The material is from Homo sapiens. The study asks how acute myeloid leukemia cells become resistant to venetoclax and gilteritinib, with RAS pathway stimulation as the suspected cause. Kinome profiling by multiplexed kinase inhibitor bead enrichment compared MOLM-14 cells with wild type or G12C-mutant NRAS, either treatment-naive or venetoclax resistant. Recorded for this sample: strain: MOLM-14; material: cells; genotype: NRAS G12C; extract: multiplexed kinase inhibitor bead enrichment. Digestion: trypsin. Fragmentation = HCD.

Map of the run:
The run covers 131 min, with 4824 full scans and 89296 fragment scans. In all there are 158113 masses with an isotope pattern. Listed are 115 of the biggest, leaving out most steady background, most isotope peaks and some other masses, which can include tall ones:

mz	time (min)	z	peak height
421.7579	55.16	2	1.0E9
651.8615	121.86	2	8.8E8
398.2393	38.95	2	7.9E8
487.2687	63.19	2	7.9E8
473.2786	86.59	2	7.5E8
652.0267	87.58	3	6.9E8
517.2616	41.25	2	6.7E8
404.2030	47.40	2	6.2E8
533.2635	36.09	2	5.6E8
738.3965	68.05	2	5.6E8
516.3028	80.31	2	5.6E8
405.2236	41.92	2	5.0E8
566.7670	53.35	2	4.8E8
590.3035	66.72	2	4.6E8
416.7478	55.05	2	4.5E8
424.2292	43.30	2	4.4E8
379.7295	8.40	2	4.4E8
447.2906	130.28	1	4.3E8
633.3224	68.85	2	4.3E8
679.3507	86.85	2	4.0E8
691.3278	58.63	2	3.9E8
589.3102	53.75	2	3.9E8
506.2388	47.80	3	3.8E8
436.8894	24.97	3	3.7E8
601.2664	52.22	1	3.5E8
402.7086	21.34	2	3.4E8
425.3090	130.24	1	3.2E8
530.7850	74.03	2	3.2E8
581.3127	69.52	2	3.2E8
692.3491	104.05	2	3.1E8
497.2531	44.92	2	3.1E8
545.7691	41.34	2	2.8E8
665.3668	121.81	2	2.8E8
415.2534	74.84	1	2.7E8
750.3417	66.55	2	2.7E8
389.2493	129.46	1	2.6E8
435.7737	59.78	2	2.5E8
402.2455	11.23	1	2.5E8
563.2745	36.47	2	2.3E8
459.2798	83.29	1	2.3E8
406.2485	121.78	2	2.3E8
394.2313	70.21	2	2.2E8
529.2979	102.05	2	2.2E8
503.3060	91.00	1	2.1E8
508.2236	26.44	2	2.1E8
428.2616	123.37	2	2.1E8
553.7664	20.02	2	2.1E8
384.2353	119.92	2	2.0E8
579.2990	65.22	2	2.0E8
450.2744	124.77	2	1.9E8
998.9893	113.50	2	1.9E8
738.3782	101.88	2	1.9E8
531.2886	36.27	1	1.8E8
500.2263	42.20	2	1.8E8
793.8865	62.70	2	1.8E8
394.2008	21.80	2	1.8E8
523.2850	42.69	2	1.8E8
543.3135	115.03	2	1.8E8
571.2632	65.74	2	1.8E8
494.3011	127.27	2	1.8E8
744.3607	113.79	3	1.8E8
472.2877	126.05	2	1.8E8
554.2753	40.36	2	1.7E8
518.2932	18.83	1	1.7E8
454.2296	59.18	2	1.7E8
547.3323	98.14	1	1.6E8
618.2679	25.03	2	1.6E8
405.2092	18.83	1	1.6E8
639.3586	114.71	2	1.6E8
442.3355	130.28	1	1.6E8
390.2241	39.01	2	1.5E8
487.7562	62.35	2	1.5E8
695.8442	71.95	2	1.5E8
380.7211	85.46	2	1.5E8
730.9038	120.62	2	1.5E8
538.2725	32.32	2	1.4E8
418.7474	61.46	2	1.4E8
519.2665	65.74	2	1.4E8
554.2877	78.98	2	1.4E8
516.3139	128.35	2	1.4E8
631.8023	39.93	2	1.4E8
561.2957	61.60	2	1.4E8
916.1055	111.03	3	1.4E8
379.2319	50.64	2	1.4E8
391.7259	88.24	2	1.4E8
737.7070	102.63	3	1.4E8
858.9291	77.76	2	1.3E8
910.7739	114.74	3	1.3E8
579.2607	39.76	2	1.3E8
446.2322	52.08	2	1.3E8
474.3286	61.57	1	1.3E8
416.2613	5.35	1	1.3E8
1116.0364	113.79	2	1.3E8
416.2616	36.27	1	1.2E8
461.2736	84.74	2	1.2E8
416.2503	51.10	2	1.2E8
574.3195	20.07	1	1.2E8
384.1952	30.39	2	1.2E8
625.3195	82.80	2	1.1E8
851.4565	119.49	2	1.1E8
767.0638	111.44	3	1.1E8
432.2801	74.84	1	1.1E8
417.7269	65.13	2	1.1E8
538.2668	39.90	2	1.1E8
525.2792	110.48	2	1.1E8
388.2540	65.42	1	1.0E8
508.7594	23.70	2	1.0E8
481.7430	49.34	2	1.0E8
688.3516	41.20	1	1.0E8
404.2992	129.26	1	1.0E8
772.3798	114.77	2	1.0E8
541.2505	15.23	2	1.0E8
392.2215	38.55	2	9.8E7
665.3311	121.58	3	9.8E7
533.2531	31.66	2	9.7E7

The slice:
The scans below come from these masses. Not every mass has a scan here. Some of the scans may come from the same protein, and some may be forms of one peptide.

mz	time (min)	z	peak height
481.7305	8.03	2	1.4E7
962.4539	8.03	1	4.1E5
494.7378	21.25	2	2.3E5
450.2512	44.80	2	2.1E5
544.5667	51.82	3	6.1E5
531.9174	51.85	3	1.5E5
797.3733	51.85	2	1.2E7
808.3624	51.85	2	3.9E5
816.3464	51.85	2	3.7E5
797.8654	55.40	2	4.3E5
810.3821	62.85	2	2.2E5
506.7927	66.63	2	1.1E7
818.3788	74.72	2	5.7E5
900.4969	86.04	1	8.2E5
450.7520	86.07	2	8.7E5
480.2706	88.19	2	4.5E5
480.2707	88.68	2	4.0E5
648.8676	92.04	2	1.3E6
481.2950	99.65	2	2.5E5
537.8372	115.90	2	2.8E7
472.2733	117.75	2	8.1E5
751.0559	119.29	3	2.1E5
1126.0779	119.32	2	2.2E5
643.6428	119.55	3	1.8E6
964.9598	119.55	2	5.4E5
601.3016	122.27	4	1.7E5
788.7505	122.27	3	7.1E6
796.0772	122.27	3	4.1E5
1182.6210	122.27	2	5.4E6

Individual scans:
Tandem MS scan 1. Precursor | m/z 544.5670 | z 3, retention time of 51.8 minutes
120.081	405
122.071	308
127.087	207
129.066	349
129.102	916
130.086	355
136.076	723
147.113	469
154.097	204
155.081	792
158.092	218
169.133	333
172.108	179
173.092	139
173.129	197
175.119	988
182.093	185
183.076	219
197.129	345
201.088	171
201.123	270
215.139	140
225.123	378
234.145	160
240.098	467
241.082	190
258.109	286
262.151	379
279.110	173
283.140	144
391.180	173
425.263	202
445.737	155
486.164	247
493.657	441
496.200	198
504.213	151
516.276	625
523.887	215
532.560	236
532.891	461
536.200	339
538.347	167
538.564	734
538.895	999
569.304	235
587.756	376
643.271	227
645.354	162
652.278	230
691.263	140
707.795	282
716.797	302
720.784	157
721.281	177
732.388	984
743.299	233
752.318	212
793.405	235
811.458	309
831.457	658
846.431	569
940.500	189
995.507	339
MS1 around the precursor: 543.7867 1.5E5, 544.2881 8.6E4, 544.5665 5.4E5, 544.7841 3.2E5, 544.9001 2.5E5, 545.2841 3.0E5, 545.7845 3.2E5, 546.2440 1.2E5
Peak assignments:
m/z 147.11: y1
m/z 234.15: y2
m/z 516.28: y5
m/z 587.76: y10(2+)
m/z 652.28: y11(2+)
m/z 716.80: y12(2+)
m/z 752.32: y13(2+)
m/z 129.10: y1-H2O
m/z 130.09: y1-NH3
m/z 173.09: y3-NH3(2+)
m/z 643.27: y11-H2O(2+)
m/z 707.80: y12-H2O(2+)
m/z 182.09: b2-H2O
m/z 183.08: b2-NH3
m/z 172.11: a2
m/z 538.56: parent-H2O(3+)
m/z 538.90: parent-NH3(3+)
m/z 283.14: internal PGQ
m/z 136.08: Y immonium
Peptide: QAEETYENIPGQSK plus a calcium ion in place of two protons (+37.947 Da), site not determined [0.90]

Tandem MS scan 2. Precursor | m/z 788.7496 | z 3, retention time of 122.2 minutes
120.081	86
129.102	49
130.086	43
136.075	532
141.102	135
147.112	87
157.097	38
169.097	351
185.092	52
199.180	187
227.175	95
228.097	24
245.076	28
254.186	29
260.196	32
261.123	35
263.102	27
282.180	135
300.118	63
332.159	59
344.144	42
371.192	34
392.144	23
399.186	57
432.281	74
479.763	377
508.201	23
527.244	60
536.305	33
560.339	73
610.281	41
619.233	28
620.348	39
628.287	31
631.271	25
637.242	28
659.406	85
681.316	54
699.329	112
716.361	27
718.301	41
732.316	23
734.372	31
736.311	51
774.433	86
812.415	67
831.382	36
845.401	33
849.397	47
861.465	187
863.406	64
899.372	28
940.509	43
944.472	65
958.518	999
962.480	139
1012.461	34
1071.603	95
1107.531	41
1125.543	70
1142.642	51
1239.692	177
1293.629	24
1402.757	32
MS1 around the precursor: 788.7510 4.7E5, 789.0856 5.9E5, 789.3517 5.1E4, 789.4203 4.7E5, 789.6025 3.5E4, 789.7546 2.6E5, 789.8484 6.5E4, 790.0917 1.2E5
Peak assignments:
m/z 147.11: y1
m/z 260.20: y2
m/z 432.28: y4
m/z 560.34: y5
m/z 659.41: y6
m/z 774.43: y7
m/z 861.47: y8
m/z 958.52: y9
m/z 479.76: y9(2+)
m/z 1071.60: y10
m/z 536.31: y10(2+)
m/z 1142.64: y11
m/z 1239.69: y12
m/z 620.35: y12(2+)
m/z 1402.76: y13
m/z 227.18: b2
m/z 734.37: b7
m/z 863.41: b8
m/z 962.48: b9
m/z 1125.54: b10
m/z 1293.63: b12
m/z 129.10: y1-H2O
m/z 130.09: y1-NH3
m/z 940.51: y9-H2O
m/z 716.36: b7-H2O
m/z 845.40: b8-H2O
m/z 944.47: b9-H2O
m/z 1107.53: b10-H2O
m/z 199.18: a2
m/z 141.10: internal PA-CO
m/z 157.10: internal PS-CO
m/z 169.10: internal PA
m/z 185.09: internal PS
m/z 245.08: internal DE
m/z 261.12: internal YP
m/z 263.10: internal FD
m/z 282.18: internal PAL
m/z 300.12: internal PSD
m/z 332.16: internal YPA
m/z 344.14: internal DEV
m/z 392.14: internal FDE
m/z 399.19: internal PSDV
m/z 527.24: internal PSDVQ
m/z 120.08: F immonium
m/z 136.08: Y immonium
Peptide: LLSSAFDEVYPALPSDVQTAIK [0.99]

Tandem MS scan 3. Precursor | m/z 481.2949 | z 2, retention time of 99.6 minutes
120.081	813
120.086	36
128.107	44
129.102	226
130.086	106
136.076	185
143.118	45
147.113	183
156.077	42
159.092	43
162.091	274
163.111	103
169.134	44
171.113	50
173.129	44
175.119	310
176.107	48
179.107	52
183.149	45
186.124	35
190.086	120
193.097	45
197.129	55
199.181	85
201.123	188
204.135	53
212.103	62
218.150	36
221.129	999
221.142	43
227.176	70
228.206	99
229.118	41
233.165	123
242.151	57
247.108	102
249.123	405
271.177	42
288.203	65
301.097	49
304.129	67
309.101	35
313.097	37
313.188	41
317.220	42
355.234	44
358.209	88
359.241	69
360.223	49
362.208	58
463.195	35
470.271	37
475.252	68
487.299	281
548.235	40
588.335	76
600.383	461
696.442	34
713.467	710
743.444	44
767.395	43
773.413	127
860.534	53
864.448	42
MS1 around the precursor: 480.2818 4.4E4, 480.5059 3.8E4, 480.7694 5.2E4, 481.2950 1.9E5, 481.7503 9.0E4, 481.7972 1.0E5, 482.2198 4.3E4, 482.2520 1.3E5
Peak assignments:
m/z 175.12: y1
m/z 288.20: y2
m/z 359.24: y3
m/z 487.30: y4
m/z 600.38: y5
m/z 713.47: y6
m/z 860.53: y7
m/z 249.12: b2
m/z 362.21: b3
m/z 271.18: y2-NH3
m/z 470.27: y4-NH3
m/z 696.44: y6-NH3
m/z 221.13: a2
m/z 199.18: internal LL-CO
m/z 227.18: internal LL
m/z 242.15: internal LQ
m/z 313.19: internal LQA
m/z 355.23: internal LLQ
m/z 120.08: F immonium
Peptide: TFLLQAIR [0.99]

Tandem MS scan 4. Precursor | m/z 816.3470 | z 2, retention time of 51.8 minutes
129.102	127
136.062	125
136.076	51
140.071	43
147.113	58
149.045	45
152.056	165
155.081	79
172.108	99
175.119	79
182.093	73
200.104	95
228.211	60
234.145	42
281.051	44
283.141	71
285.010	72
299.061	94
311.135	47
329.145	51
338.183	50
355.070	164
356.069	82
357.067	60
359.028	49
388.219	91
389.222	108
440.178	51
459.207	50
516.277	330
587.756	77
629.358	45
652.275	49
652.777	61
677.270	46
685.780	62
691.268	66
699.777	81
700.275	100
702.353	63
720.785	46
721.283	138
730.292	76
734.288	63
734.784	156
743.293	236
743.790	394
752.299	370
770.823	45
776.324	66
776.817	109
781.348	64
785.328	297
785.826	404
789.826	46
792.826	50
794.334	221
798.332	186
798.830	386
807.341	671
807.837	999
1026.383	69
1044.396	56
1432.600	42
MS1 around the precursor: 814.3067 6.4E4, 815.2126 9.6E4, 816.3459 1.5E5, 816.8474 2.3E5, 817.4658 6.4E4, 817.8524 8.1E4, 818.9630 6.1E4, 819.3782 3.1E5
The same neutral mass as scan 1, at another charge and at about the same time. Shared peaks include scan 1's y1, y2, y5, y10(2+) and y11(2+).
Peak assignments:
m/z 147.11: y1
m/z 234.15: y2
m/z 516.28: y5
m/z 629.36: y6
m/z 587.76: y10(2+)
m/z 652.28: y11(2+)
m/z 1432.60: y12
m/z 200.10: b2
m/z 329.15: b3
m/z 129.10: y1-H2O
m/z 182.09: b2-H2O
m/z 311.14: b3-H2O
m/z 440.18: b4-H2O
m/z 172.11: a2
m/z 807.34: parent-H2O(2+)
m/z 807.84: parent-NH3(2+)
m/z 283.14: internal PGQ
m/z 136.08: Y immonium
m/z 652.78: y11(2+) 13C
Peptide: QAEETYENIPGQSK and a calcium ion in place of two protons (+37.947 Da), position not fixed by the fragments [0.75]

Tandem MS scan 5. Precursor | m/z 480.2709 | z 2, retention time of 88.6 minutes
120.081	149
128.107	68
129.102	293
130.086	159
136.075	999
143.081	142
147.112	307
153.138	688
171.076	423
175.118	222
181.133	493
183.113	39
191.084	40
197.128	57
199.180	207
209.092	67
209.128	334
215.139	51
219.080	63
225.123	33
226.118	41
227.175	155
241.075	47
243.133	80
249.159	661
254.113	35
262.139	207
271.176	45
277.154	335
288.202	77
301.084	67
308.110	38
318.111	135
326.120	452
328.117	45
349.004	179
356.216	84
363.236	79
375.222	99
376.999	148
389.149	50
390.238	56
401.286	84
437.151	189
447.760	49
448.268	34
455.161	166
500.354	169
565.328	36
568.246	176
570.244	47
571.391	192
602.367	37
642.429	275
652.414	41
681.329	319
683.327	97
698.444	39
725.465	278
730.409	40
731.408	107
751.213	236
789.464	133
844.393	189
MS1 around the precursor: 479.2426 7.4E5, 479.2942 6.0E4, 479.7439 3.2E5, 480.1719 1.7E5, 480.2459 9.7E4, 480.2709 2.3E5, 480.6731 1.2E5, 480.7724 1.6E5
Peak assignments:
m/z 175.12: y1
m/z 288.20: y2
m/z 401.29: y3
m/z 500.35: y4
m/z 571.39: y5
m/z 642.43: y6
m/z 789.46: y7
m/z 171.08: b1
m/z 318.11: b2
m/z 389.15: b3
m/z 271.18: y2-NH3
m/z 725.47: y7-CH4SO
m/z 254.11: b2-CH4SO
m/z 301.08: b2-NH3
m/z 143.08: a1
m/z 448.27: parent-CH4SO(2+)
Peptide: [Acetyl]-QM[Oxidation]AAVLLR [0.90]

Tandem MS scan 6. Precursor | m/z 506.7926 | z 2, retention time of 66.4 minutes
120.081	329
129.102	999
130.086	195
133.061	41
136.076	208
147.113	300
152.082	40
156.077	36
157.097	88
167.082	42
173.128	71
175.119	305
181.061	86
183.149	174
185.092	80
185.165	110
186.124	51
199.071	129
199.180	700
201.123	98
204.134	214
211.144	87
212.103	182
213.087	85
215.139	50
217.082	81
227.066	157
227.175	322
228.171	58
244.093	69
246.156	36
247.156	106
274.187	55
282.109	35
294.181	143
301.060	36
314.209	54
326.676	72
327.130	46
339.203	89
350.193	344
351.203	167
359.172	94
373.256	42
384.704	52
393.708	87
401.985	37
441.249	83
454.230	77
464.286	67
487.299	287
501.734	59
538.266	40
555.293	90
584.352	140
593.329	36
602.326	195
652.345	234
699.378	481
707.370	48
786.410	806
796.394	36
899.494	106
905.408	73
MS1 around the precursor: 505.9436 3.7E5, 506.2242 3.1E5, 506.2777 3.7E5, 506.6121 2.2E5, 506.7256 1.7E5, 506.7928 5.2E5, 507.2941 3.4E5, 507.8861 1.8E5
Peak assignments:
m/z 175.12: y1
m/z 274.19: y2
m/z 373.26: y3
m/z 487.30: y4
m/z 602.33: y5
m/z 699.38: y6
m/z 350.19: y6(2+)
m/z 786.41: y7
m/z 393.71: y7(2+)
m/z 899.49: y8
m/z 227.18: b2
m/z 314.21: b3
m/z 384.70: y7-H2O(2+)
m/z 441.25: y8-H2O(2+)
m/z 199.18: a2
m/z 157.10: internal SP-CO
m/z 167.08: internal SP-H2O
m/z 173.13: internal LS-CO
m/z 185.09: internal SP
m/z 201.12: internal LS
m/z 213.09: internal PD
m/z 327.13: internal PDN
Peptide: LLSPDNVVR [0.99]

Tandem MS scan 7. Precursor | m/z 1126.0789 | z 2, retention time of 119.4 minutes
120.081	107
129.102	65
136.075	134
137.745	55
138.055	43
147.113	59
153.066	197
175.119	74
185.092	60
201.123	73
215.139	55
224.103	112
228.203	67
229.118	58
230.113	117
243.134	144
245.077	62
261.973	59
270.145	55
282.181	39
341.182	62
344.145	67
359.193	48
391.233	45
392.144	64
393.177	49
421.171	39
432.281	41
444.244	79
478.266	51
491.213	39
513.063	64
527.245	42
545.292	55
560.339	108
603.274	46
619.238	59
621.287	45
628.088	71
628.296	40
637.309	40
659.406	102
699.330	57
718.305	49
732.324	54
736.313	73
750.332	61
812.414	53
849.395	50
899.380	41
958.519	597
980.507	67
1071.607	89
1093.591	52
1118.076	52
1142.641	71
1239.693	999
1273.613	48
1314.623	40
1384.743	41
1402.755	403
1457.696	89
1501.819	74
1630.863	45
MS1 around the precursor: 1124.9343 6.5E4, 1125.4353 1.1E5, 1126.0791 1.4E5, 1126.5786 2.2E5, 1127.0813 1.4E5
Relative to scan 2, this peptide measures about 113.08 Da lighter. Recurring here: scan 2's y4, y5, y6, y9, y10, y11, y12 and y13. Moved by the same mass: scan 2's b7 to 621.29 (b6 here), b8 to 750.33 (b7 here), b9 to 849.40 (b8 here).
Peak assignments:
m/z 147.11: y1
m/z 432.28: y4
m/z 560.34: y5
m/z 659.41: y6
m/z 958.52: y9
m/z 1071.61: y10
m/z 1142.64: y11
m/z 1239.69: y12
m/z 1402.76: y13
m/z 1501.82: y14
m/z 1630.86: y15
m/z 201.12: b2
m/z 359.19: b4
m/z 621.29: b6
m/z 750.33: b7
m/z 849.40: b8
m/z 129.10: y1-H2O
m/z 1384.74: y13-H2O
m/z 270.15: b3-H2O
m/z 341.18: b4-H2O
m/z 603.27: b6-H2O
m/z 732.32: b7-H2O
m/z 185.09: internal PS
m/z 229.12: internal EV
m/z 230.11: internal QT
m/z 245.08: internal DE
m/z 282.18: internal PAL
m/z 344.15: internal DEV
m/z 392.14: internal FDE
m/z 393.18: internal SSAF
m/z 421.17: internal SAFD
m/z 491.21: internal FDEV
m/z 527.25: internal PSDVQ
m/z 628.30: internal PSDVQT
m/z 120.08: F immonium
m/z 136.08: Y immonium
Peptide: LSSAFDEVYPALPSDVQTAIK [0.99]

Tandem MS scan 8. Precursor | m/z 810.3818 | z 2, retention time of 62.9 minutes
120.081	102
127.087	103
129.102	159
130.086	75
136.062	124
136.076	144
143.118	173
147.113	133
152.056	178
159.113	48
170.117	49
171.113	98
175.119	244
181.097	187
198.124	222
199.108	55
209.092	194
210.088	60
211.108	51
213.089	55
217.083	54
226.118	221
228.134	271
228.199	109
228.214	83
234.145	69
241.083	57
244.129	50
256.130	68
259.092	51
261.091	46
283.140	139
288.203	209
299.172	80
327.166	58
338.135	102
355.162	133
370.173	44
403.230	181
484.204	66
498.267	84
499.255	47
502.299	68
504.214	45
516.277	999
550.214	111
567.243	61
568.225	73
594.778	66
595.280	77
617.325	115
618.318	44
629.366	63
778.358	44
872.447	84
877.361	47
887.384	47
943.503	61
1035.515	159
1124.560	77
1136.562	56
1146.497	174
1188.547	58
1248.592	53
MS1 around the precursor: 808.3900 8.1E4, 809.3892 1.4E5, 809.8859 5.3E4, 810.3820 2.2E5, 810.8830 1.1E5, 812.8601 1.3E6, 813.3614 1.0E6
Compared with scan 1, this peptide measures about 11.93 Da lighter. Shared peaks include that scan's y1, y2 and y5.
Peak assignments:
m/z 147.11: y1
m/z 234.15: y2
m/z 516.28: y5
m/z 629.37: y6
m/z 872.45: y8
m/z 1035.52: y9
m/z 1136.56: y10
m/z 226.12: b2
m/z 355.16: b3
m/z 484.20: b4
m/z 877.36: b7
m/z 129.10: y1-H2O
m/z 130.09: y1-NH3
m/z 498.27: y5-H2O
m/z 499.26: y5-NH3
m/z 209.09: b2-NH3
m/z 338.14: b3-NH3
m/z 567.24: b5-H2O
m/z 568.23: b5-NH3
m/z 127.09: a1
m/z 198.12: a2
m/z 327.17: a3
m/z 228.13: internal NI
m/z 241.08: internal EE-H2O
m/z 259.09: internal EE
m/z 283.14: internal PGQ
m/z 370.17: internal PGQS
m/z 136.08: Y immonium
Peptide: [Delta:H(2)C(2)]-QAEETYENIPGQSK [0.85]

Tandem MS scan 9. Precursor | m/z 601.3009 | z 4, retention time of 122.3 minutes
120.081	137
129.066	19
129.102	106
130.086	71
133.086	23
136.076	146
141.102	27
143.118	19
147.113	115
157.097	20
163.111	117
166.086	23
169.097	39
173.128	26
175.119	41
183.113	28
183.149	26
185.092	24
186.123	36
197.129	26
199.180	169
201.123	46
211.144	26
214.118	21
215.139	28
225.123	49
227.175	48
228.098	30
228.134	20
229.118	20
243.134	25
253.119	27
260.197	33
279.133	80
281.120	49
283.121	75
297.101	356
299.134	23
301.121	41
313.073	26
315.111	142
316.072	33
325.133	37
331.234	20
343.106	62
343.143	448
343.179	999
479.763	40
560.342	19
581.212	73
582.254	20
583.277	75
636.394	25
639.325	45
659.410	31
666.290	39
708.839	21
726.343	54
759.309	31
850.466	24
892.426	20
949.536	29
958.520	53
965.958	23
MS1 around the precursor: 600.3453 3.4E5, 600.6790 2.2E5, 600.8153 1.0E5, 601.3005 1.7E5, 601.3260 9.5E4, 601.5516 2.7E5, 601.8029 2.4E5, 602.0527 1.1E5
Peak assignments:
m/z 147.11: y1
m/z 260.20: y2
m/z 331.23: y3
m/z 560.34: y5
m/z 659.41: y6
m/z 958.52: y9
m/z 479.76: y9(2+)
m/z 892.43: y16(2+)
m/z 965.96: y17(2+)
m/z 227.18: b2
m/z 129.10: y1-H2O
m/z 130.09: y1-NH3
m/z 199.18: a2
m/z 120.08: F immonium
m/z 136.08: Y immonium
Peptide: LLSSAFDEVYPALPSDVQTAIK with a calcium ion in place of two protons (+37.947 Da); the site is not settled [0.40]

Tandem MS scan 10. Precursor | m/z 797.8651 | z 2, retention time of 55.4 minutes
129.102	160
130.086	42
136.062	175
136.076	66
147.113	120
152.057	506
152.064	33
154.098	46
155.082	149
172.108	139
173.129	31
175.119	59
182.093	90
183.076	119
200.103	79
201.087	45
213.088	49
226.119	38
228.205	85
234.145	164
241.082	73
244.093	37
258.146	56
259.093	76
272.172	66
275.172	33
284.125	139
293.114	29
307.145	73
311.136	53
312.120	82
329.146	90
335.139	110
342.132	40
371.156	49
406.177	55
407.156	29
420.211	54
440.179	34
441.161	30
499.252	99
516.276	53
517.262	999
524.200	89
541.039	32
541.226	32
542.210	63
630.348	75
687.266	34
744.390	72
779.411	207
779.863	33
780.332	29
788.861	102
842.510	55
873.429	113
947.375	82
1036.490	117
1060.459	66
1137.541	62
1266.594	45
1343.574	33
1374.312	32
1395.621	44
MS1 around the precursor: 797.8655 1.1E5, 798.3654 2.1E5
Peak assignments:
m/z 147.11: y1
m/z 234.15: y2
m/z 420.21: y4
m/z 517.26: y5
m/z 630.35: y6
m/z 744.39: y7
m/z 873.43: y8
m/z 1036.49: y9
m/z 1137.54: y10
m/z 1266.59: y11
m/z 1395.62: y12
m/z 200.10: b2
m/z 329.15: b3
m/z 129.10: y1-H2O
m/z 130.09: y1-NH3
m/z 499.25: y5-H2O
m/z 182.09: b2-H2O
m/z 183.08: b2-NH3
m/z 311.14: b3-H2O
m/z 312.12: b3-NH3
m/z 440.18: b4-H2O
m/z 441.16: b4-NH3
m/z 541.23: b5-H2O
m/z 542.21: b5-NH3
m/z 947.38: b8-H2O
m/z 1060.46: b9-H2O
m/z 1343.57: b12-H2O
m/z 172.11: a2
m/z 788.86: parent-H2O(2+)
m/z 155.08: internal PG
m/z 201.09: internal AE
m/z 241.08: internal EE-H2O
m/z 244.09: internal EN
m/z 259.09: internal EE
m/z 284.13: internal PGQ[Deamidated]
m/z 293.11: internal YE
m/z 371.16: internal PGQ[Deamidated]S
m/z 407.16: internal YEN
m/z 136.08: Y immonium
Peptide: QAEETYENIPGQ[Deamidated]SK [0.85]

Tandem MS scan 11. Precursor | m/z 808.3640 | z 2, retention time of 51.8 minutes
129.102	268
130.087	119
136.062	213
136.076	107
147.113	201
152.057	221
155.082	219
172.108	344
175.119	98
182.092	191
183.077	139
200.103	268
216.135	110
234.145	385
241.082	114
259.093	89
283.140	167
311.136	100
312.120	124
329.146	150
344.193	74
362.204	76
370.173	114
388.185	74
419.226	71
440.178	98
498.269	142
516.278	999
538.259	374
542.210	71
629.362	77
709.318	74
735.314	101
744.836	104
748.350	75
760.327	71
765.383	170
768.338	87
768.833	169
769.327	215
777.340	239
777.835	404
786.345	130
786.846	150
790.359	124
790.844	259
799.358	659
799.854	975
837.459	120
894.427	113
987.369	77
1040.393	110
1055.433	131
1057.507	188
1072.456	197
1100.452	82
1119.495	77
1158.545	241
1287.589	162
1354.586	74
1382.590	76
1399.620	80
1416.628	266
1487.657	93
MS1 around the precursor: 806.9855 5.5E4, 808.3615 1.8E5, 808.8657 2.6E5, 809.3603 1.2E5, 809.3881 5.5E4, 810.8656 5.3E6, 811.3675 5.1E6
Relative to scan 8, the neutral mass is about 4.04 Da lighter. Shared peaks include scan 8's y1, y2, y5 and y6.
Peak assignments:
m/z 147.11: y1
m/z 234.15: y2
m/z 362.20: y3
m/z 419.23: y4
m/z 516.28: y5
m/z 629.36: y6
m/z 894.43: y8
m/z 1158.55: y10
m/z 1287.59: y11
m/z 1416.63: y12
m/z 1487.66: y13
m/z 200.10: b2
m/z 329.15: b3
m/z 987.37: b8
m/z 1100.45: b9
m/z 1382.59: b12
m/z 129.10: y1-H2O
m/z 130.09: y1-NH3
m/z 216.14: y2-H2O
m/z 344.19: y3-H2O
m/z 498.27: y5-H2O
m/z 182.09: b2-H2O
m/z 183.08: b2-NH3
m/z 311.14: b3-H2O
m/z 312.12: b3-NH3
m/z 440.18: b4-H2O
m/z 542.21: b5-NH3
m/z 172.11: a2
m/z 1072.46: a9
m/z 1354.59: a12
m/z 799.36: parent-H2O(2+)
m/z 799.85: parent-NH3(2+)
m/z 155.08: internal PG
m/z 241.08: internal EE-H2O
m/z 259.09: internal EE
m/z 283.14: internal PGQ
m/z 370.17: internal PGQS
m/z 136.08: Y immonium
Peptide: QAEETYENIPGQSK + a sodium ion in place of a proton (+21.982 Da) (site open) [0.90]

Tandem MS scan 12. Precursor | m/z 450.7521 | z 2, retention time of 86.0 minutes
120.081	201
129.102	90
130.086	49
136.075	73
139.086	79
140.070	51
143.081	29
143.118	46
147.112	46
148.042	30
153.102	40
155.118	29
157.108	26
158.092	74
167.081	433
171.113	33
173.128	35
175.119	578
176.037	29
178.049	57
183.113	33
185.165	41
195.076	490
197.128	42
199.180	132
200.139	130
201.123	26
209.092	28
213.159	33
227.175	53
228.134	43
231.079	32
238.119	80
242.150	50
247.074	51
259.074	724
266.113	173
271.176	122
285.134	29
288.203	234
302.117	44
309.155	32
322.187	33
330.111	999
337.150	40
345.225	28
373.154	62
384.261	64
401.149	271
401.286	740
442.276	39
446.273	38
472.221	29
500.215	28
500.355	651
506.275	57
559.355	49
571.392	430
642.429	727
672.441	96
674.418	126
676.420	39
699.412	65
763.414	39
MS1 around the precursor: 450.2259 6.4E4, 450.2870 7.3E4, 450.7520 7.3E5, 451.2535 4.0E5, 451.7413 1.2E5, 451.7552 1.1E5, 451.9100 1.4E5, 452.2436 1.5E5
Relative to scan 5, the neutral mass is about 59.04 Da lighter. Shared peaks include that scan's y1, y2, y3, y4, y5 and y6. Shifted by that mass: that scan's b2 to 259.07, b3 to 330.11.
Peak assignments:
m/z 175.12: y1
m/z 288.20: y2
m/z 401.29: y3
m/z 500.36: y4
m/z 571.39: y5
m/z 642.43: y6
m/z 259.07: b2
m/z 330.11: b3
m/z 401.15: b4
m/z 500.22: b5
m/z 157.11: y1-H2O
m/z 158.09: y1-NH3
m/z 271.18: y2-NH3
m/z 384.26: y3-NH3
m/z 195.08: b2-CH4SO
m/z 266.11: b3-CH4SO
m/z 337.15: b4-CH4SO
m/z 231.08: a2
m/z 302.12: a3
m/z 373.15: a4
m/z 472.22: a5
m/z 143.08: internal AA
m/z 143.12: internal AV-CO
m/z 171.11: internal AV
m/z 185.17: internal VL-CO
m/z 199.18: internal LL-CO
m/z 213.16: internal VL
m/z 227.18: internal LL
m/z 242.15: internal AAV
Peptide: [Gln->pyro-Glu]-QM[Oxidation]AAVLLR [0.99]

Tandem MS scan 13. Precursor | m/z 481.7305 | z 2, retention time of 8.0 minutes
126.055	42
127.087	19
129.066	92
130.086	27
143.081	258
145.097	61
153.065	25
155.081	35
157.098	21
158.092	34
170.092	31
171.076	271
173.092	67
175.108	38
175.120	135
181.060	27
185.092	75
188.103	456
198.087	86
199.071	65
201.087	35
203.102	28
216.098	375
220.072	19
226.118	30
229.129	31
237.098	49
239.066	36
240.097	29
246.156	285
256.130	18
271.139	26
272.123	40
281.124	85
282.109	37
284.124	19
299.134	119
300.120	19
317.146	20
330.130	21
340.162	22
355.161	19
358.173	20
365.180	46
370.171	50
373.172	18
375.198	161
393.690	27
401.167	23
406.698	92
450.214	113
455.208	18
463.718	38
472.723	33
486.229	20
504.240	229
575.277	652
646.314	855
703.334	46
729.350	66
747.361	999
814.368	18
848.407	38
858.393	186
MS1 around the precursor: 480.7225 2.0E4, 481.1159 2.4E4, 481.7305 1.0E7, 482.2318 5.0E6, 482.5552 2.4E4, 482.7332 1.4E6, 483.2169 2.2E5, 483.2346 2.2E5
Peak assignments:
m/z 175.12: y1
m/z 246.16: y2
m/z 375.20: y3
m/z 504.24: y4
m/z 575.28: y5
m/z 646.31: y6
m/z 747.36: y7
m/z 848.41: y8
m/z 216.10: b2
m/z 317.15: b3
m/z 158.09: y1-NH3
m/z 229.13: y2-NH3
m/z 358.17: y3-NH3
m/z 486.23: y4-H2O
m/z 729.35: y7-H2O
m/z 365.18: y7-H2O(2+)
m/z 198.09: b2-H2O
m/z 199.07: b2-NH3
m/z 299.13: b3-H2O
m/z 300.12: b3-NH3
m/z 370.17: b4-H2O
m/z 188.10: a2
m/z 472.72: parent-H2O(2+)
m/z 143.08: internal AA
m/z 145.10: internal TA-CO
m/z 155.08: internal TA-H2O
m/z 173.09: internal TA
m/z 175.11: internal TT-CO
m/z 185.09: internal TT-H2O
m/z 201.09: internal AE
m/z 203.10: internal TT
m/z 272.12: internal AAE
m/z 330.13: internal AEE
m/z 373.17: internal TAAE
m/z 401.17: internal AAEE
Peptide: NTTAAEEAR [0.99]

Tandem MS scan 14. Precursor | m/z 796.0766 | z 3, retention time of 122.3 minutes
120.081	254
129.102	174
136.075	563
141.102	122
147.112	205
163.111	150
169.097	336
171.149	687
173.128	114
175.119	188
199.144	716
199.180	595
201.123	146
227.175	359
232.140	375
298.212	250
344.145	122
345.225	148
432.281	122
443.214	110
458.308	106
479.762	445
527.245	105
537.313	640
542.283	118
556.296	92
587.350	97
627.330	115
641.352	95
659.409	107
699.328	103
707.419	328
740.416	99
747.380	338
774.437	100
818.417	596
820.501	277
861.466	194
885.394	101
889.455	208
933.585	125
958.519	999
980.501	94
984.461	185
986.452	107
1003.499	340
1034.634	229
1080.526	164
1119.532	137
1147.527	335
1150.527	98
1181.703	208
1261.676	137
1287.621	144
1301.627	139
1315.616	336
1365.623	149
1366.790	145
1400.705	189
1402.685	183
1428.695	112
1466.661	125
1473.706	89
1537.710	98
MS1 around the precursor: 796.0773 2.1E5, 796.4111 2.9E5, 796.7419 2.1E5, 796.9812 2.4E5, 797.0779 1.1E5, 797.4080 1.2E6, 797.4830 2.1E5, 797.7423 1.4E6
Against scan 2, the neutral mass is about 21.98 Da heavier. Recurring here: that scan's b2, y1, y4, y6, y7, y8, y9 and y9(2+). Shifted by that mass: that scan's b8 to 885.39, b9 to 984.46, b10 to 1147.53, b12 to 1315.62.
Peak assignments:
m/z 147.11: y1
m/z 432.28: y4
m/z 659.41: y6
m/z 774.44: y7
m/z 861.47: y8
m/z 958.52: y9
m/z 479.76: y9(2+)
m/z 1080.53: y20(2+)
m/z 227.18: b2
m/z 885.39: b8
m/z 984.46: b9
m/z 1147.53: b10
m/z 1315.62: b12
m/z 1428.70: b13
m/z 129.10: y1-H2O
m/z 199.18: a2
m/z 1119.53: a10
m/z 1287.62: a12
m/z 1400.71: a13
m/z 527.25: internal PSDVQ
m/z 120.08: F immonium
m/z 136.08: Y immonium
Peptide: LLSSAFDEVYPALPSDVQTAIK and a sodium ion in place of a proton (+21.982 Da), position not fixed by the fragments [0.90]

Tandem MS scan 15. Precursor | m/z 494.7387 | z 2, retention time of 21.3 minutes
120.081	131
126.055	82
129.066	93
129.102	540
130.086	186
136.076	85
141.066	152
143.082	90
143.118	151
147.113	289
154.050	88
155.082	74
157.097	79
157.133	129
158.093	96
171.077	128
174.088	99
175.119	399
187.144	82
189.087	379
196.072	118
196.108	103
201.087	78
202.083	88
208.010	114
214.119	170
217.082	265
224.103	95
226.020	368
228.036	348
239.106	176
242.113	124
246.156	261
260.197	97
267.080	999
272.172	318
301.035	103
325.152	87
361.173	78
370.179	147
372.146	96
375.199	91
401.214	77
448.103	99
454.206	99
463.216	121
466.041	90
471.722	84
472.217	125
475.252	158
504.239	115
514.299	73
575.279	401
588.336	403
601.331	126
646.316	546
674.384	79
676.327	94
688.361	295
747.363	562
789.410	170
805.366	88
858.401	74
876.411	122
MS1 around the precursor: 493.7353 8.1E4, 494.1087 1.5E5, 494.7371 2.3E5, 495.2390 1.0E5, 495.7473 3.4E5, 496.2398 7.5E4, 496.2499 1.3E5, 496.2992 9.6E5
Against scan 13, the neutral mass is about 26.02 Da heavier. The peaks in common include scan 13's y1, y2, y3, y4, y5, y6 and y7. Moved by the same mass: scan 13's b2 to 242.11.
Peak assignments:
m/z 175.12: y1
m/z 246.16: y2
m/z 375.20: y3
m/z 504.24: y4
m/z 575.28: y5
m/z 646.32: y6
m/z 747.36: y7
m/z 141.07: b1
m/z 242.11: b2
m/z 158.09: y1-NH3
m/z 224.10: b2-H2O
m/z 325.15: b3-H2O
m/z 214.12: a2
Peptide: [Delta:H(2)C(2)]-NTTAAEEAR [0.85]

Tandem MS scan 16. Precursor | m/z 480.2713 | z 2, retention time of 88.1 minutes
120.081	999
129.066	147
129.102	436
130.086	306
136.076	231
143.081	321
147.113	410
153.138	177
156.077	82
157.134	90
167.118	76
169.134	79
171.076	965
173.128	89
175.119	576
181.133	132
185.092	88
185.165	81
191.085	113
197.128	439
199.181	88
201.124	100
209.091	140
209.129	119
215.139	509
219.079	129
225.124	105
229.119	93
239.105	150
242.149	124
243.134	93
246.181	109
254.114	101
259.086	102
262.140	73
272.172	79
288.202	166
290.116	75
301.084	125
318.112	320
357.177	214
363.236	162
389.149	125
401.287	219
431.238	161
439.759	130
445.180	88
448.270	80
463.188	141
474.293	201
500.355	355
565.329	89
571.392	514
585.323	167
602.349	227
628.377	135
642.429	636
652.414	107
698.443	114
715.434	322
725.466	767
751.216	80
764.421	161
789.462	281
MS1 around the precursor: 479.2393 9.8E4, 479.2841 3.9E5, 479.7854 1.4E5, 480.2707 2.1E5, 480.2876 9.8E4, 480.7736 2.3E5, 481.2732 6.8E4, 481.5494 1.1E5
The same precursor as scan 5. The peaks in common include that scan's b3, y1, y2, y3, y4, y5, y6 and y7.
Peak assignments:
m/z 175.12: y1
m/z 288.20: y2
m/z 401.29: y3
m/z 500.36: y4
m/z 571.39: y5
m/z 642.43: y6
m/z 789.46: y7
m/z 171.08: b1
m/z 318.11: b2
m/z 389.15: b3
m/z 725.47: y7-CH4SO
m/z 254.11: b2-CH4SO
m/z 301.08: b2-NH3
m/z 143.08: a1
m/z 290.12: a2
m/z 448.27: parent-CH4SO(2+)
m/z 242.15: internal AAV
Peptide: [Acetyl]-QM[Oxidation]AAVLLR [0.90]

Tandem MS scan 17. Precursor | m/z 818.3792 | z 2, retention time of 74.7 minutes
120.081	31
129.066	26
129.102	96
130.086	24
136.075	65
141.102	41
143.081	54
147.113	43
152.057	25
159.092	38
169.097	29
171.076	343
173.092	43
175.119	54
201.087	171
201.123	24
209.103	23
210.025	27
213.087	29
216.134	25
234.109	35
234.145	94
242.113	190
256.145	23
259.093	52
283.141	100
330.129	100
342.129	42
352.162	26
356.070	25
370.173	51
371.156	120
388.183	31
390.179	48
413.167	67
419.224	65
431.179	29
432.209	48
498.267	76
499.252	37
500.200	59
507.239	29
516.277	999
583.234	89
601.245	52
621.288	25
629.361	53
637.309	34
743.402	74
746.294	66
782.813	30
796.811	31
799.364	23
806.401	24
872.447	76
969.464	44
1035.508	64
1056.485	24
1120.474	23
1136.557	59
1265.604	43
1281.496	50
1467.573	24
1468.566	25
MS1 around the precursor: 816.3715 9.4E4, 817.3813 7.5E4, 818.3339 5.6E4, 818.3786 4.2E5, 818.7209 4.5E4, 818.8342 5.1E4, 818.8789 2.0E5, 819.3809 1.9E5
Compared with scan 1, this peptide measures about 4.06 Da heavier. The peaks in common include that scan's y1, y2 and y5.
Peak assignments:
m/z 147.11: y1
m/z 234.15: y2
m/z 419.22: y4
m/z 516.28: y5
m/z 629.36: y6
m/z 743.40: y7
m/z 872.45: y8
m/z 1035.51: y9
m/z 1136.56: y10
m/z 1265.60: y11
m/z 171.08: b1
m/z 242.11: b2
m/z 371.16: b3
m/z 500.20: b4
m/z 601.25: b5
m/z 1120.47: b9
m/z 129.10: y1-H2O
m/z 130.09: y1-NH3
m/z 216.13: y2-H2O
m/z 498.27: y5-H2O
m/z 499.25: y5-NH3
m/z 583.23: b5-H2O
m/z 746.29: b6-H2O
m/z 143.08: a1
m/z 173.09: internal AE-CO
m/z 201.09: internal AE
m/z 259.09: internal EE
m/z 283.14: internal PGQ
m/z 330.13: internal AEE
m/z 370.17: internal PGQS
m/z 431.18: internal AEET
m/z 136.08: Y immonium
Peptide: [Acetyl]-QAEETYENIPGQSK [0.90]

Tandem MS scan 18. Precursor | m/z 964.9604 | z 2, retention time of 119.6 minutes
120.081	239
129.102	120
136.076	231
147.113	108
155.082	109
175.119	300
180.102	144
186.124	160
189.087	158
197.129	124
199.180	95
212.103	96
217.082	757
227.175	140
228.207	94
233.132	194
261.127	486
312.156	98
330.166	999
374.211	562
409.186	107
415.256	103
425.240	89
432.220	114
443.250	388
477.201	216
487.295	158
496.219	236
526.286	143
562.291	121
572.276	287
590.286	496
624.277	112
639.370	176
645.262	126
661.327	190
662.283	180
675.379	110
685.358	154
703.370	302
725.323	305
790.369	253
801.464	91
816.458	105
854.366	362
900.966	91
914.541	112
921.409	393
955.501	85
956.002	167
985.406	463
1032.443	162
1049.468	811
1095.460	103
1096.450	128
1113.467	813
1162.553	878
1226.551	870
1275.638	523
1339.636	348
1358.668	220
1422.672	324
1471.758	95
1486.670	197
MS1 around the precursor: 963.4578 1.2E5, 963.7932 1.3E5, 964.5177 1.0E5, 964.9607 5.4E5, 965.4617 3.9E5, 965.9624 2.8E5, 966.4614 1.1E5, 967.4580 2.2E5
Peak assignments:
m/z 175.12: y1
m/z 409.19: y3
m/z 496.22: y4
m/z 624.28: y5
m/z 725.32: y6
m/z 854.37: y7
m/z 985.41: y8
m/z 1113.47: y9
m/z 1226.55: y10
m/z 1339.64: y11
m/z 1486.67: y12
m/z 217.08: b2
m/z 330.17: b3
m/z 443.25: b4
m/z 590.29: b5
m/z 703.37: b6
m/z 816.46: b7
m/z 432.22: y4-CH4SO
m/z 661.33: y6-CH4SO
m/z 790.37: y7-CH4SO
m/z 921.41: y8-CH4SO
m/z 1049.47: y9-CH4SO
m/z 1095.46: y9-H2O
m/z 1162.55: y10-CH4SO
m/z 1275.64: y11-CH4SO
m/z 1422.67: y12-CH4SO
m/z 312.16: b3-H2O
m/z 425.24: b4-H2O
m/z 526.29: b5-CH4SO
m/z 572.28: b5-H2O
m/z 639.37: b6-CH4SO
m/z 685.36: b6-H2O
m/z 189.09: a2
m/z 415.26: a4
m/z 562.29: a5
m/z 675.38: a6
m/z 199.18: internal LL-CO
m/z 227.18: internal LL
m/z 233.13: internal LM[Oxidation]-CO
m/z 261.13: internal LM[Oxidation]
m/z 374.21: internal LLM[Oxidation]
m/z 487.30: internal LLM[Oxidation]I
Peptide: SELLM[Oxidation]IIQMETQSSM[Oxidation]R [0.99]

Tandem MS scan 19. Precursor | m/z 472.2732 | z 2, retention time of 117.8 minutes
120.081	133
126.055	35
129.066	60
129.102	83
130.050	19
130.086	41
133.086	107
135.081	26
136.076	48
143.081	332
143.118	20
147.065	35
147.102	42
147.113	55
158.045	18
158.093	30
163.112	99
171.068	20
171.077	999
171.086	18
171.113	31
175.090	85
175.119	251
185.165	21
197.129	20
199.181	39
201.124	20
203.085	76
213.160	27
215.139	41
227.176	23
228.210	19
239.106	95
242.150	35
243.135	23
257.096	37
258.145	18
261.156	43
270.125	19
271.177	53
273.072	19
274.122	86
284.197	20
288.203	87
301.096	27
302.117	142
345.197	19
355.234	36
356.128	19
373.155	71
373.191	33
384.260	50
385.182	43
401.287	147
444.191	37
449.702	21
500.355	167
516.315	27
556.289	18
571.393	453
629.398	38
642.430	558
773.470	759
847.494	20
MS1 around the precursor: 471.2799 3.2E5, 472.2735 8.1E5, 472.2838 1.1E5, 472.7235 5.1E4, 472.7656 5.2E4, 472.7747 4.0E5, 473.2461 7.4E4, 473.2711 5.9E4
Compared with scan 5, the neutral mass is about 16.00 Da lighter. The peaks in common include that scan's b1, y1, y2, y3, y4, y5 and y6. Shifted by that mass: scan 5's b2 to 302.12, b3 to 373.16, y7 to 773.47.
Peak assignments:
m/z 175.12: y1
m/z 288.20: y2
m/z 401.29: y3
m/z 500.36: y4
m/z 571.39: y5
m/z 642.43: y6
m/z 773.47: y7
m/z 171.08: b1
m/z 302.12: b2
m/z 373.16: b3
m/z 444.19: b4
m/z 158.09: y1-NH3
m/z 271.18: y2-NH3
m/z 384.26: y3-NH3
m/z 356.13: b3-NH3
m/z 143.08: a1
m/z 274.12: a2
m/z 143.12: internal AV-CO
m/z 171.11: internal AV
m/z 175.09: internal MA-CO
m/z 185.17: internal VL-CO
m/z 199.18: internal LL-CO
m/z 203.09: internal MA
m/z 213.16: internal VL
m/z 227.18: internal LL
m/z 242.15: internal AAV
m/z 284.20: internal AVL
m/z 355.23: internal AAVL
m/z 373.19: internal MAAV
Peptide: [Acetyl]-QMAAVLLR [0.90]

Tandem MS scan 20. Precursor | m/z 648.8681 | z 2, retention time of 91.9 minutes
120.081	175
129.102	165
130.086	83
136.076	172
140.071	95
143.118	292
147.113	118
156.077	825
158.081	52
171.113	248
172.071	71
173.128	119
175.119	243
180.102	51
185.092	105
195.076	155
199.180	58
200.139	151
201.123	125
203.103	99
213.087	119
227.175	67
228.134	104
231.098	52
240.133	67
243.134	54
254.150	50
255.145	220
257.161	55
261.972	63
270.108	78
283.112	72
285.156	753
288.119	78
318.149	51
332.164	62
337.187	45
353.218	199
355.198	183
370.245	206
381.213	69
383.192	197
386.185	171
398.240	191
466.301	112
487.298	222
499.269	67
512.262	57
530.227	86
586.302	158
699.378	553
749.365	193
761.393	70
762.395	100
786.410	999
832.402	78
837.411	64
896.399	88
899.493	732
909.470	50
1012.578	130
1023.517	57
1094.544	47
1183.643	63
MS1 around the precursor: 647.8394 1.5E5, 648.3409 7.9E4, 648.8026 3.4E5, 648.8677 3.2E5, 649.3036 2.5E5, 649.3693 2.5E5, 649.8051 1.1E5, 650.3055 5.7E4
Compared with scan 6, the neutral mass is about 284.15 Da heavier. The peaks in common include that scan's y1, y4, y6, y7 and y8.
Peak assignments:
m/z 175.12: y1
m/z 487.30: y4
m/z 699.38: y6
m/z 786.41: y7
m/z 899.49: y8
m/z 1012.58: y9
m/z 1183.64: y11
m/z 171.11: b2
m/z 285.16: b3
m/z 398.24: b4
m/z 381.21: b4-NH3
m/z 143.12: a2
m/z 257.16: a3
m/z 370.25: a4
m/z 172.07: internal GN
m/z 173.13: internal LS-CO
m/z 185.09: internal SP
m/z 199.18: internal LL-CO
m/z 200.14: internal NL-CO
m/z 201.12: internal LS
m/z 213.09: internal PD
m/z 227.18: internal LL
m/z 228.13: internal NL
Peptide: LGNLLSPDNVVR [0.99]

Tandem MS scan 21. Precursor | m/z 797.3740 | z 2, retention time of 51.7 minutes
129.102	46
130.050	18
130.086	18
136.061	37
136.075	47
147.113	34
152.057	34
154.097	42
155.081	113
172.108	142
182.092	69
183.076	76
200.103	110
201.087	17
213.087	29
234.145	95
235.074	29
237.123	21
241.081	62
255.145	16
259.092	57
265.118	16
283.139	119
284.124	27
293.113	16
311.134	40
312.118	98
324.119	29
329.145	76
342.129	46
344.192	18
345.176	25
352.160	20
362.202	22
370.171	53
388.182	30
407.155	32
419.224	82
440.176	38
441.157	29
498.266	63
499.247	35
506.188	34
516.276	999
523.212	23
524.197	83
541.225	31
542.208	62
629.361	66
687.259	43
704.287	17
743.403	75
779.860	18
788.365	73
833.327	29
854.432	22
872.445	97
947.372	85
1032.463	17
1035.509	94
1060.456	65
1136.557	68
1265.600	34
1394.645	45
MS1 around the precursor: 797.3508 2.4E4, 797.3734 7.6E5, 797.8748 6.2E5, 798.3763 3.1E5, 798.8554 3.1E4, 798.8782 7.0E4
Relative to scan 10, the neutral mass is about 0.98 Da lighter. Shared peaks include that scan's b2, b3, y1 and y2. Shifted by that mass: scan 10's y4 to 419.22, y5 to 516.28, y6 to 629.36, y7 to 743.40, y8 to 872.45.
Peak assignments:
m/z 147.11: y1
m/z 234.15: y2
m/z 362.20: y3
m/z 419.22: y4
m/z 516.28: y5
m/z 629.36: y6
m/z 743.40: y7
m/z 872.45: y8
m/z 1035.51: y9
m/z 1136.56: y10
m/z 1265.60: y11
m/z 1394.65: y12
m/z 200.10: b2
m/z 329.15: b3
m/z 129.10: y1-H2O
m/z 130.09: y1-NH3
m/z 344.19: y3-H2O
m/z 345.18: y3-NH3
m/z 498.27: y5-H2O
m/z 499.25: y5-NH3
m/z 854.43: y8-H2O
m/z 182.09: b2-H2O
m/z 183.08: b2-NH3
m/z 311.13: b3-H2O
m/z 312.12: b3-NH3
m/z 440.18: b4-H2O
m/z 441.16: b4-NH3
m/z 541.23: b5-H2O
m/z 542.21: b5-NH3
m/z 704.29: b6-H2O
m/z 833.33: b7-H2O
m/z 947.37: b8-H2O
m/z 1060.46: b9-H2O
m/z 172.11: a2
m/z 788.37: parent-H2O(2+)
m/z 155.08: internal PG
m/z 201.09: internal AE
m/z 237.12: internal TY-CO
m/z 241.08: internal EE-H2O
m/z 259.09: internal EE
m/z 265.12: internal TY
m/z 283.14: internal PGQ
m/z 293.11: internal YE
m/z 370.17: internal PGQS
m/z 407.16: internal YEN
m/z 136.08: Y immonium
Peptide: QAEETYENIPGQSK [0.99]

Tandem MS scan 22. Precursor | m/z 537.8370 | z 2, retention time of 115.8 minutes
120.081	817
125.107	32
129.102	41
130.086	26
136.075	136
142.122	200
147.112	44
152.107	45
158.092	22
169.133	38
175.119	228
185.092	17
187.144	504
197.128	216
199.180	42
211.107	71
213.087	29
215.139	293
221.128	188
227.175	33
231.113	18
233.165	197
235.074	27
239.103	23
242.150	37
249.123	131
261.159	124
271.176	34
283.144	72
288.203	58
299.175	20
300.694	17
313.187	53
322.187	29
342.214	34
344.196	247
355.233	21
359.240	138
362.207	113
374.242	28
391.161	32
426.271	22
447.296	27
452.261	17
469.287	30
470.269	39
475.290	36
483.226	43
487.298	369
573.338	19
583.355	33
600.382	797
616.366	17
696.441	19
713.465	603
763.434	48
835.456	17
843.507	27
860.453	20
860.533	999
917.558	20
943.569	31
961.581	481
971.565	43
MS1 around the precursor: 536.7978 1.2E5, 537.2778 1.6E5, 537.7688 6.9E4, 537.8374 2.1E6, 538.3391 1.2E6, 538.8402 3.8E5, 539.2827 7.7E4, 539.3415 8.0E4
Compared with scan 3, this peptide measures about 113.08 Da heavier. Recurring here: scan 3's y1, y2, y3, y4, y5, y6 and y7. Shifted by that mass: that scan's b2 to 362.21 (b3 here), b3 to 475.29 (b4 here).
Peak assignments:
m/z 175.12: y1
m/z 288.20: y2
m/z 359.24: y3
m/z 487.30: y4
m/z 600.38: y5
m/z 300.69: y5(2+)
m/z 713.47: y6
m/z 860.53: y7
m/z 961.58: y8
m/z 215.14: b2
m/z 362.21: b3
m/z 475.29: b4
m/z 158.09: y1-NH3
m/z 271.18: y2-NH3
m/z 342.21: y3-NH3
m/z 469.29: y4-H2O
m/z 470.27: y4-NH3
m/z 583.36: y5-NH3
m/z 696.44: y6-NH3
m/z 843.51: y7-NH3
m/z 943.57: y8-H2O
m/z 197.13: b2-H2O
m/z 344.20: b3-H2O
m/z 187.14: a2
m/z 447.30: a4
m/z 199.18: internal LL-CO
m/z 221.13: internal TF-CO
m/z 227.18: internal LL
m/z 231.11: internal TF-H2O
m/z 233.17: internal FL-CO
m/z 242.15: internal LQ
m/z 249.12: internal TF
m/z 261.16: internal FL
m/z 313.19: internal LQA
m/z 355.23: internal LLQ
m/z 374.24: internal FLL
m/z 426.27: internal LLQA
m/z 120.08: F immonium
Peptide: ITFLLQAIR [0.99]

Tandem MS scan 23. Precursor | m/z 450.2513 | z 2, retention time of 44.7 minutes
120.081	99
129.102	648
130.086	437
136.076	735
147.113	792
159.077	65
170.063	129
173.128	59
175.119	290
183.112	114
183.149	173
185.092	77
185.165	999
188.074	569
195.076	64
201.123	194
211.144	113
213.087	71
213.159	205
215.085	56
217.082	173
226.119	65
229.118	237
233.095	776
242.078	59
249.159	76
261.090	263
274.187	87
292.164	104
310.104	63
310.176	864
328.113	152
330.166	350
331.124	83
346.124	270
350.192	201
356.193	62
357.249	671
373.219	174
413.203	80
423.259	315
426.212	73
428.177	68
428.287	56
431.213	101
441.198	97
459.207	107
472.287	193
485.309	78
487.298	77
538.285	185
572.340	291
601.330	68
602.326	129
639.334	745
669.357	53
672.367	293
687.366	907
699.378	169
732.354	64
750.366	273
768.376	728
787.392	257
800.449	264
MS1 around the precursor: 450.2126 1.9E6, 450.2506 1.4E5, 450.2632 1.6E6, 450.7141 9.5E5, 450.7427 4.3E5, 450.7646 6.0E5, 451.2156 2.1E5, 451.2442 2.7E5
Against scan 6, the neutral mass is about 113.08 Da lighter. Shared peaks include that scan's y1, y2, y4, y5, y6 and y6(2+). Moved by the same mass: that scan's b3 to 201.12 (b2 here).
Peak assignments:
m/z 175.12: y1
m/z 274.19: y2
m/z 487.30: y4
m/z 602.33: y5
m/z 699.38: y6
m/z 350.19: y6(2+)
m/z 201.12: b2
m/z 413.20: b4
m/z 183.11: b2-H2O
m/z 173.13: a2
Peptide: LSPDNVVR [0.75]

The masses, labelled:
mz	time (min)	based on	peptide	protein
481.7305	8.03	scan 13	NTTAAEEAR	IPO5
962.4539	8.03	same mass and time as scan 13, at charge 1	NTTAAEEAR	IPO5
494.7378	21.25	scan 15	[Delta:H(2)C(2)]-NTTAAEEAR	IPO5
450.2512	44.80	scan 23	LSPDNVVR (uncertain)	IPO5, if the peptide is right
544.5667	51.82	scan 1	QAEETYENIPGQSK + a calcium ion in place of two protons (+37.947 Da) (site open)	IPO5
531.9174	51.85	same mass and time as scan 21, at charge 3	QAEETYENIPGQSK	IPO5
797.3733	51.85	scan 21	QAEETYENIPGQSK	IPO5
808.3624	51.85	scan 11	QAEETYENIPGQSK plus a sodium ion in place of a proton (+21.982 Da), site not determined	IPO5
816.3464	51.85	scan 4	QAEETYENIPGQSK with a calcium ion in place of two protons (+37.947 Da); the site is not settled (uncertain)	IPO5, if the peptide is right
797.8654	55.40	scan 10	QAEETYENIPGQ[Deamidated]SK	IPO5
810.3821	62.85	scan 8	[Delta:H(2)C(2)]-QAEETYENIPGQSK	IPO5
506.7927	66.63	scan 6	LLSPDNVVR	IPO5
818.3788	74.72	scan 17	[Acetyl]-QAEETYENIPGQSK	IPO5
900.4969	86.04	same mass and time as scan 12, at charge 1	[Gln->pyro-Glu]-QM[Oxidation]AAVLLR	IPO5
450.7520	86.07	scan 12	[Gln->pyro-Glu]-QM[Oxidation]AAVLLR	IPO5
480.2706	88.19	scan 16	[Acetyl]-QM[Oxidation]AAVLLR	IPO5
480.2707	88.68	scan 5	[Acetyl]-QM[Oxidation]AAVLLR	IPO5
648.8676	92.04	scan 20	LGNLLSPDNVVR	IPO5
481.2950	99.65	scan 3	TFLLQAIR	IPO5
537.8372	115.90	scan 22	ITFLLQAIR	IPO5
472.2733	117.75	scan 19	[Acetyl]-QMAAVLLR	IPO5
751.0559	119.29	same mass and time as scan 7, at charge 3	LSSAFDEVYPALPSDVQTAIK	IPO5
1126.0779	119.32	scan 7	LSSAFDEVYPALPSDVQTAIK	IPO5
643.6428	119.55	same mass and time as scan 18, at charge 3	SELLM[Oxidation]IIQMETQSSM[Oxidation]R	IPO5
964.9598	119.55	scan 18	SELLM[Oxidation]IIQMETQSSM[Oxidation]R	IPO5
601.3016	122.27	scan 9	LLSSAFDEVYPALPSDVQTAIK and a calcium ion in place of two protons (+37.947 Da), position not fixed by the fragments (only a guess)	IPO5, if the peptide is right
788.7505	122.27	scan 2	LLSSAFDEVYPALPSDVQTAIK	IPO5
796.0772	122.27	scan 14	LLSSAFDEVYPALPSDVQTAIK plus a sodium ion in place of a proton (+21.982 Da), site not determined	IPO5
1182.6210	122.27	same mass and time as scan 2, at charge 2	LLSSAFDEVYPALPSDVQTAIK	IPO5

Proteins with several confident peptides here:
- Scans 1, 2, 3, 5, 6, 7, 8, 10, 11, 12, 13, 14, 15, 16, 17, 18, 19, 20, 21 and 22: 10 peptides of Importin-5 (IPO5, O00410). These scans cover residues 15-26, 28-67 and 69-106 of its 1097 residues. Scans 4, 9 and 23 may belong here too.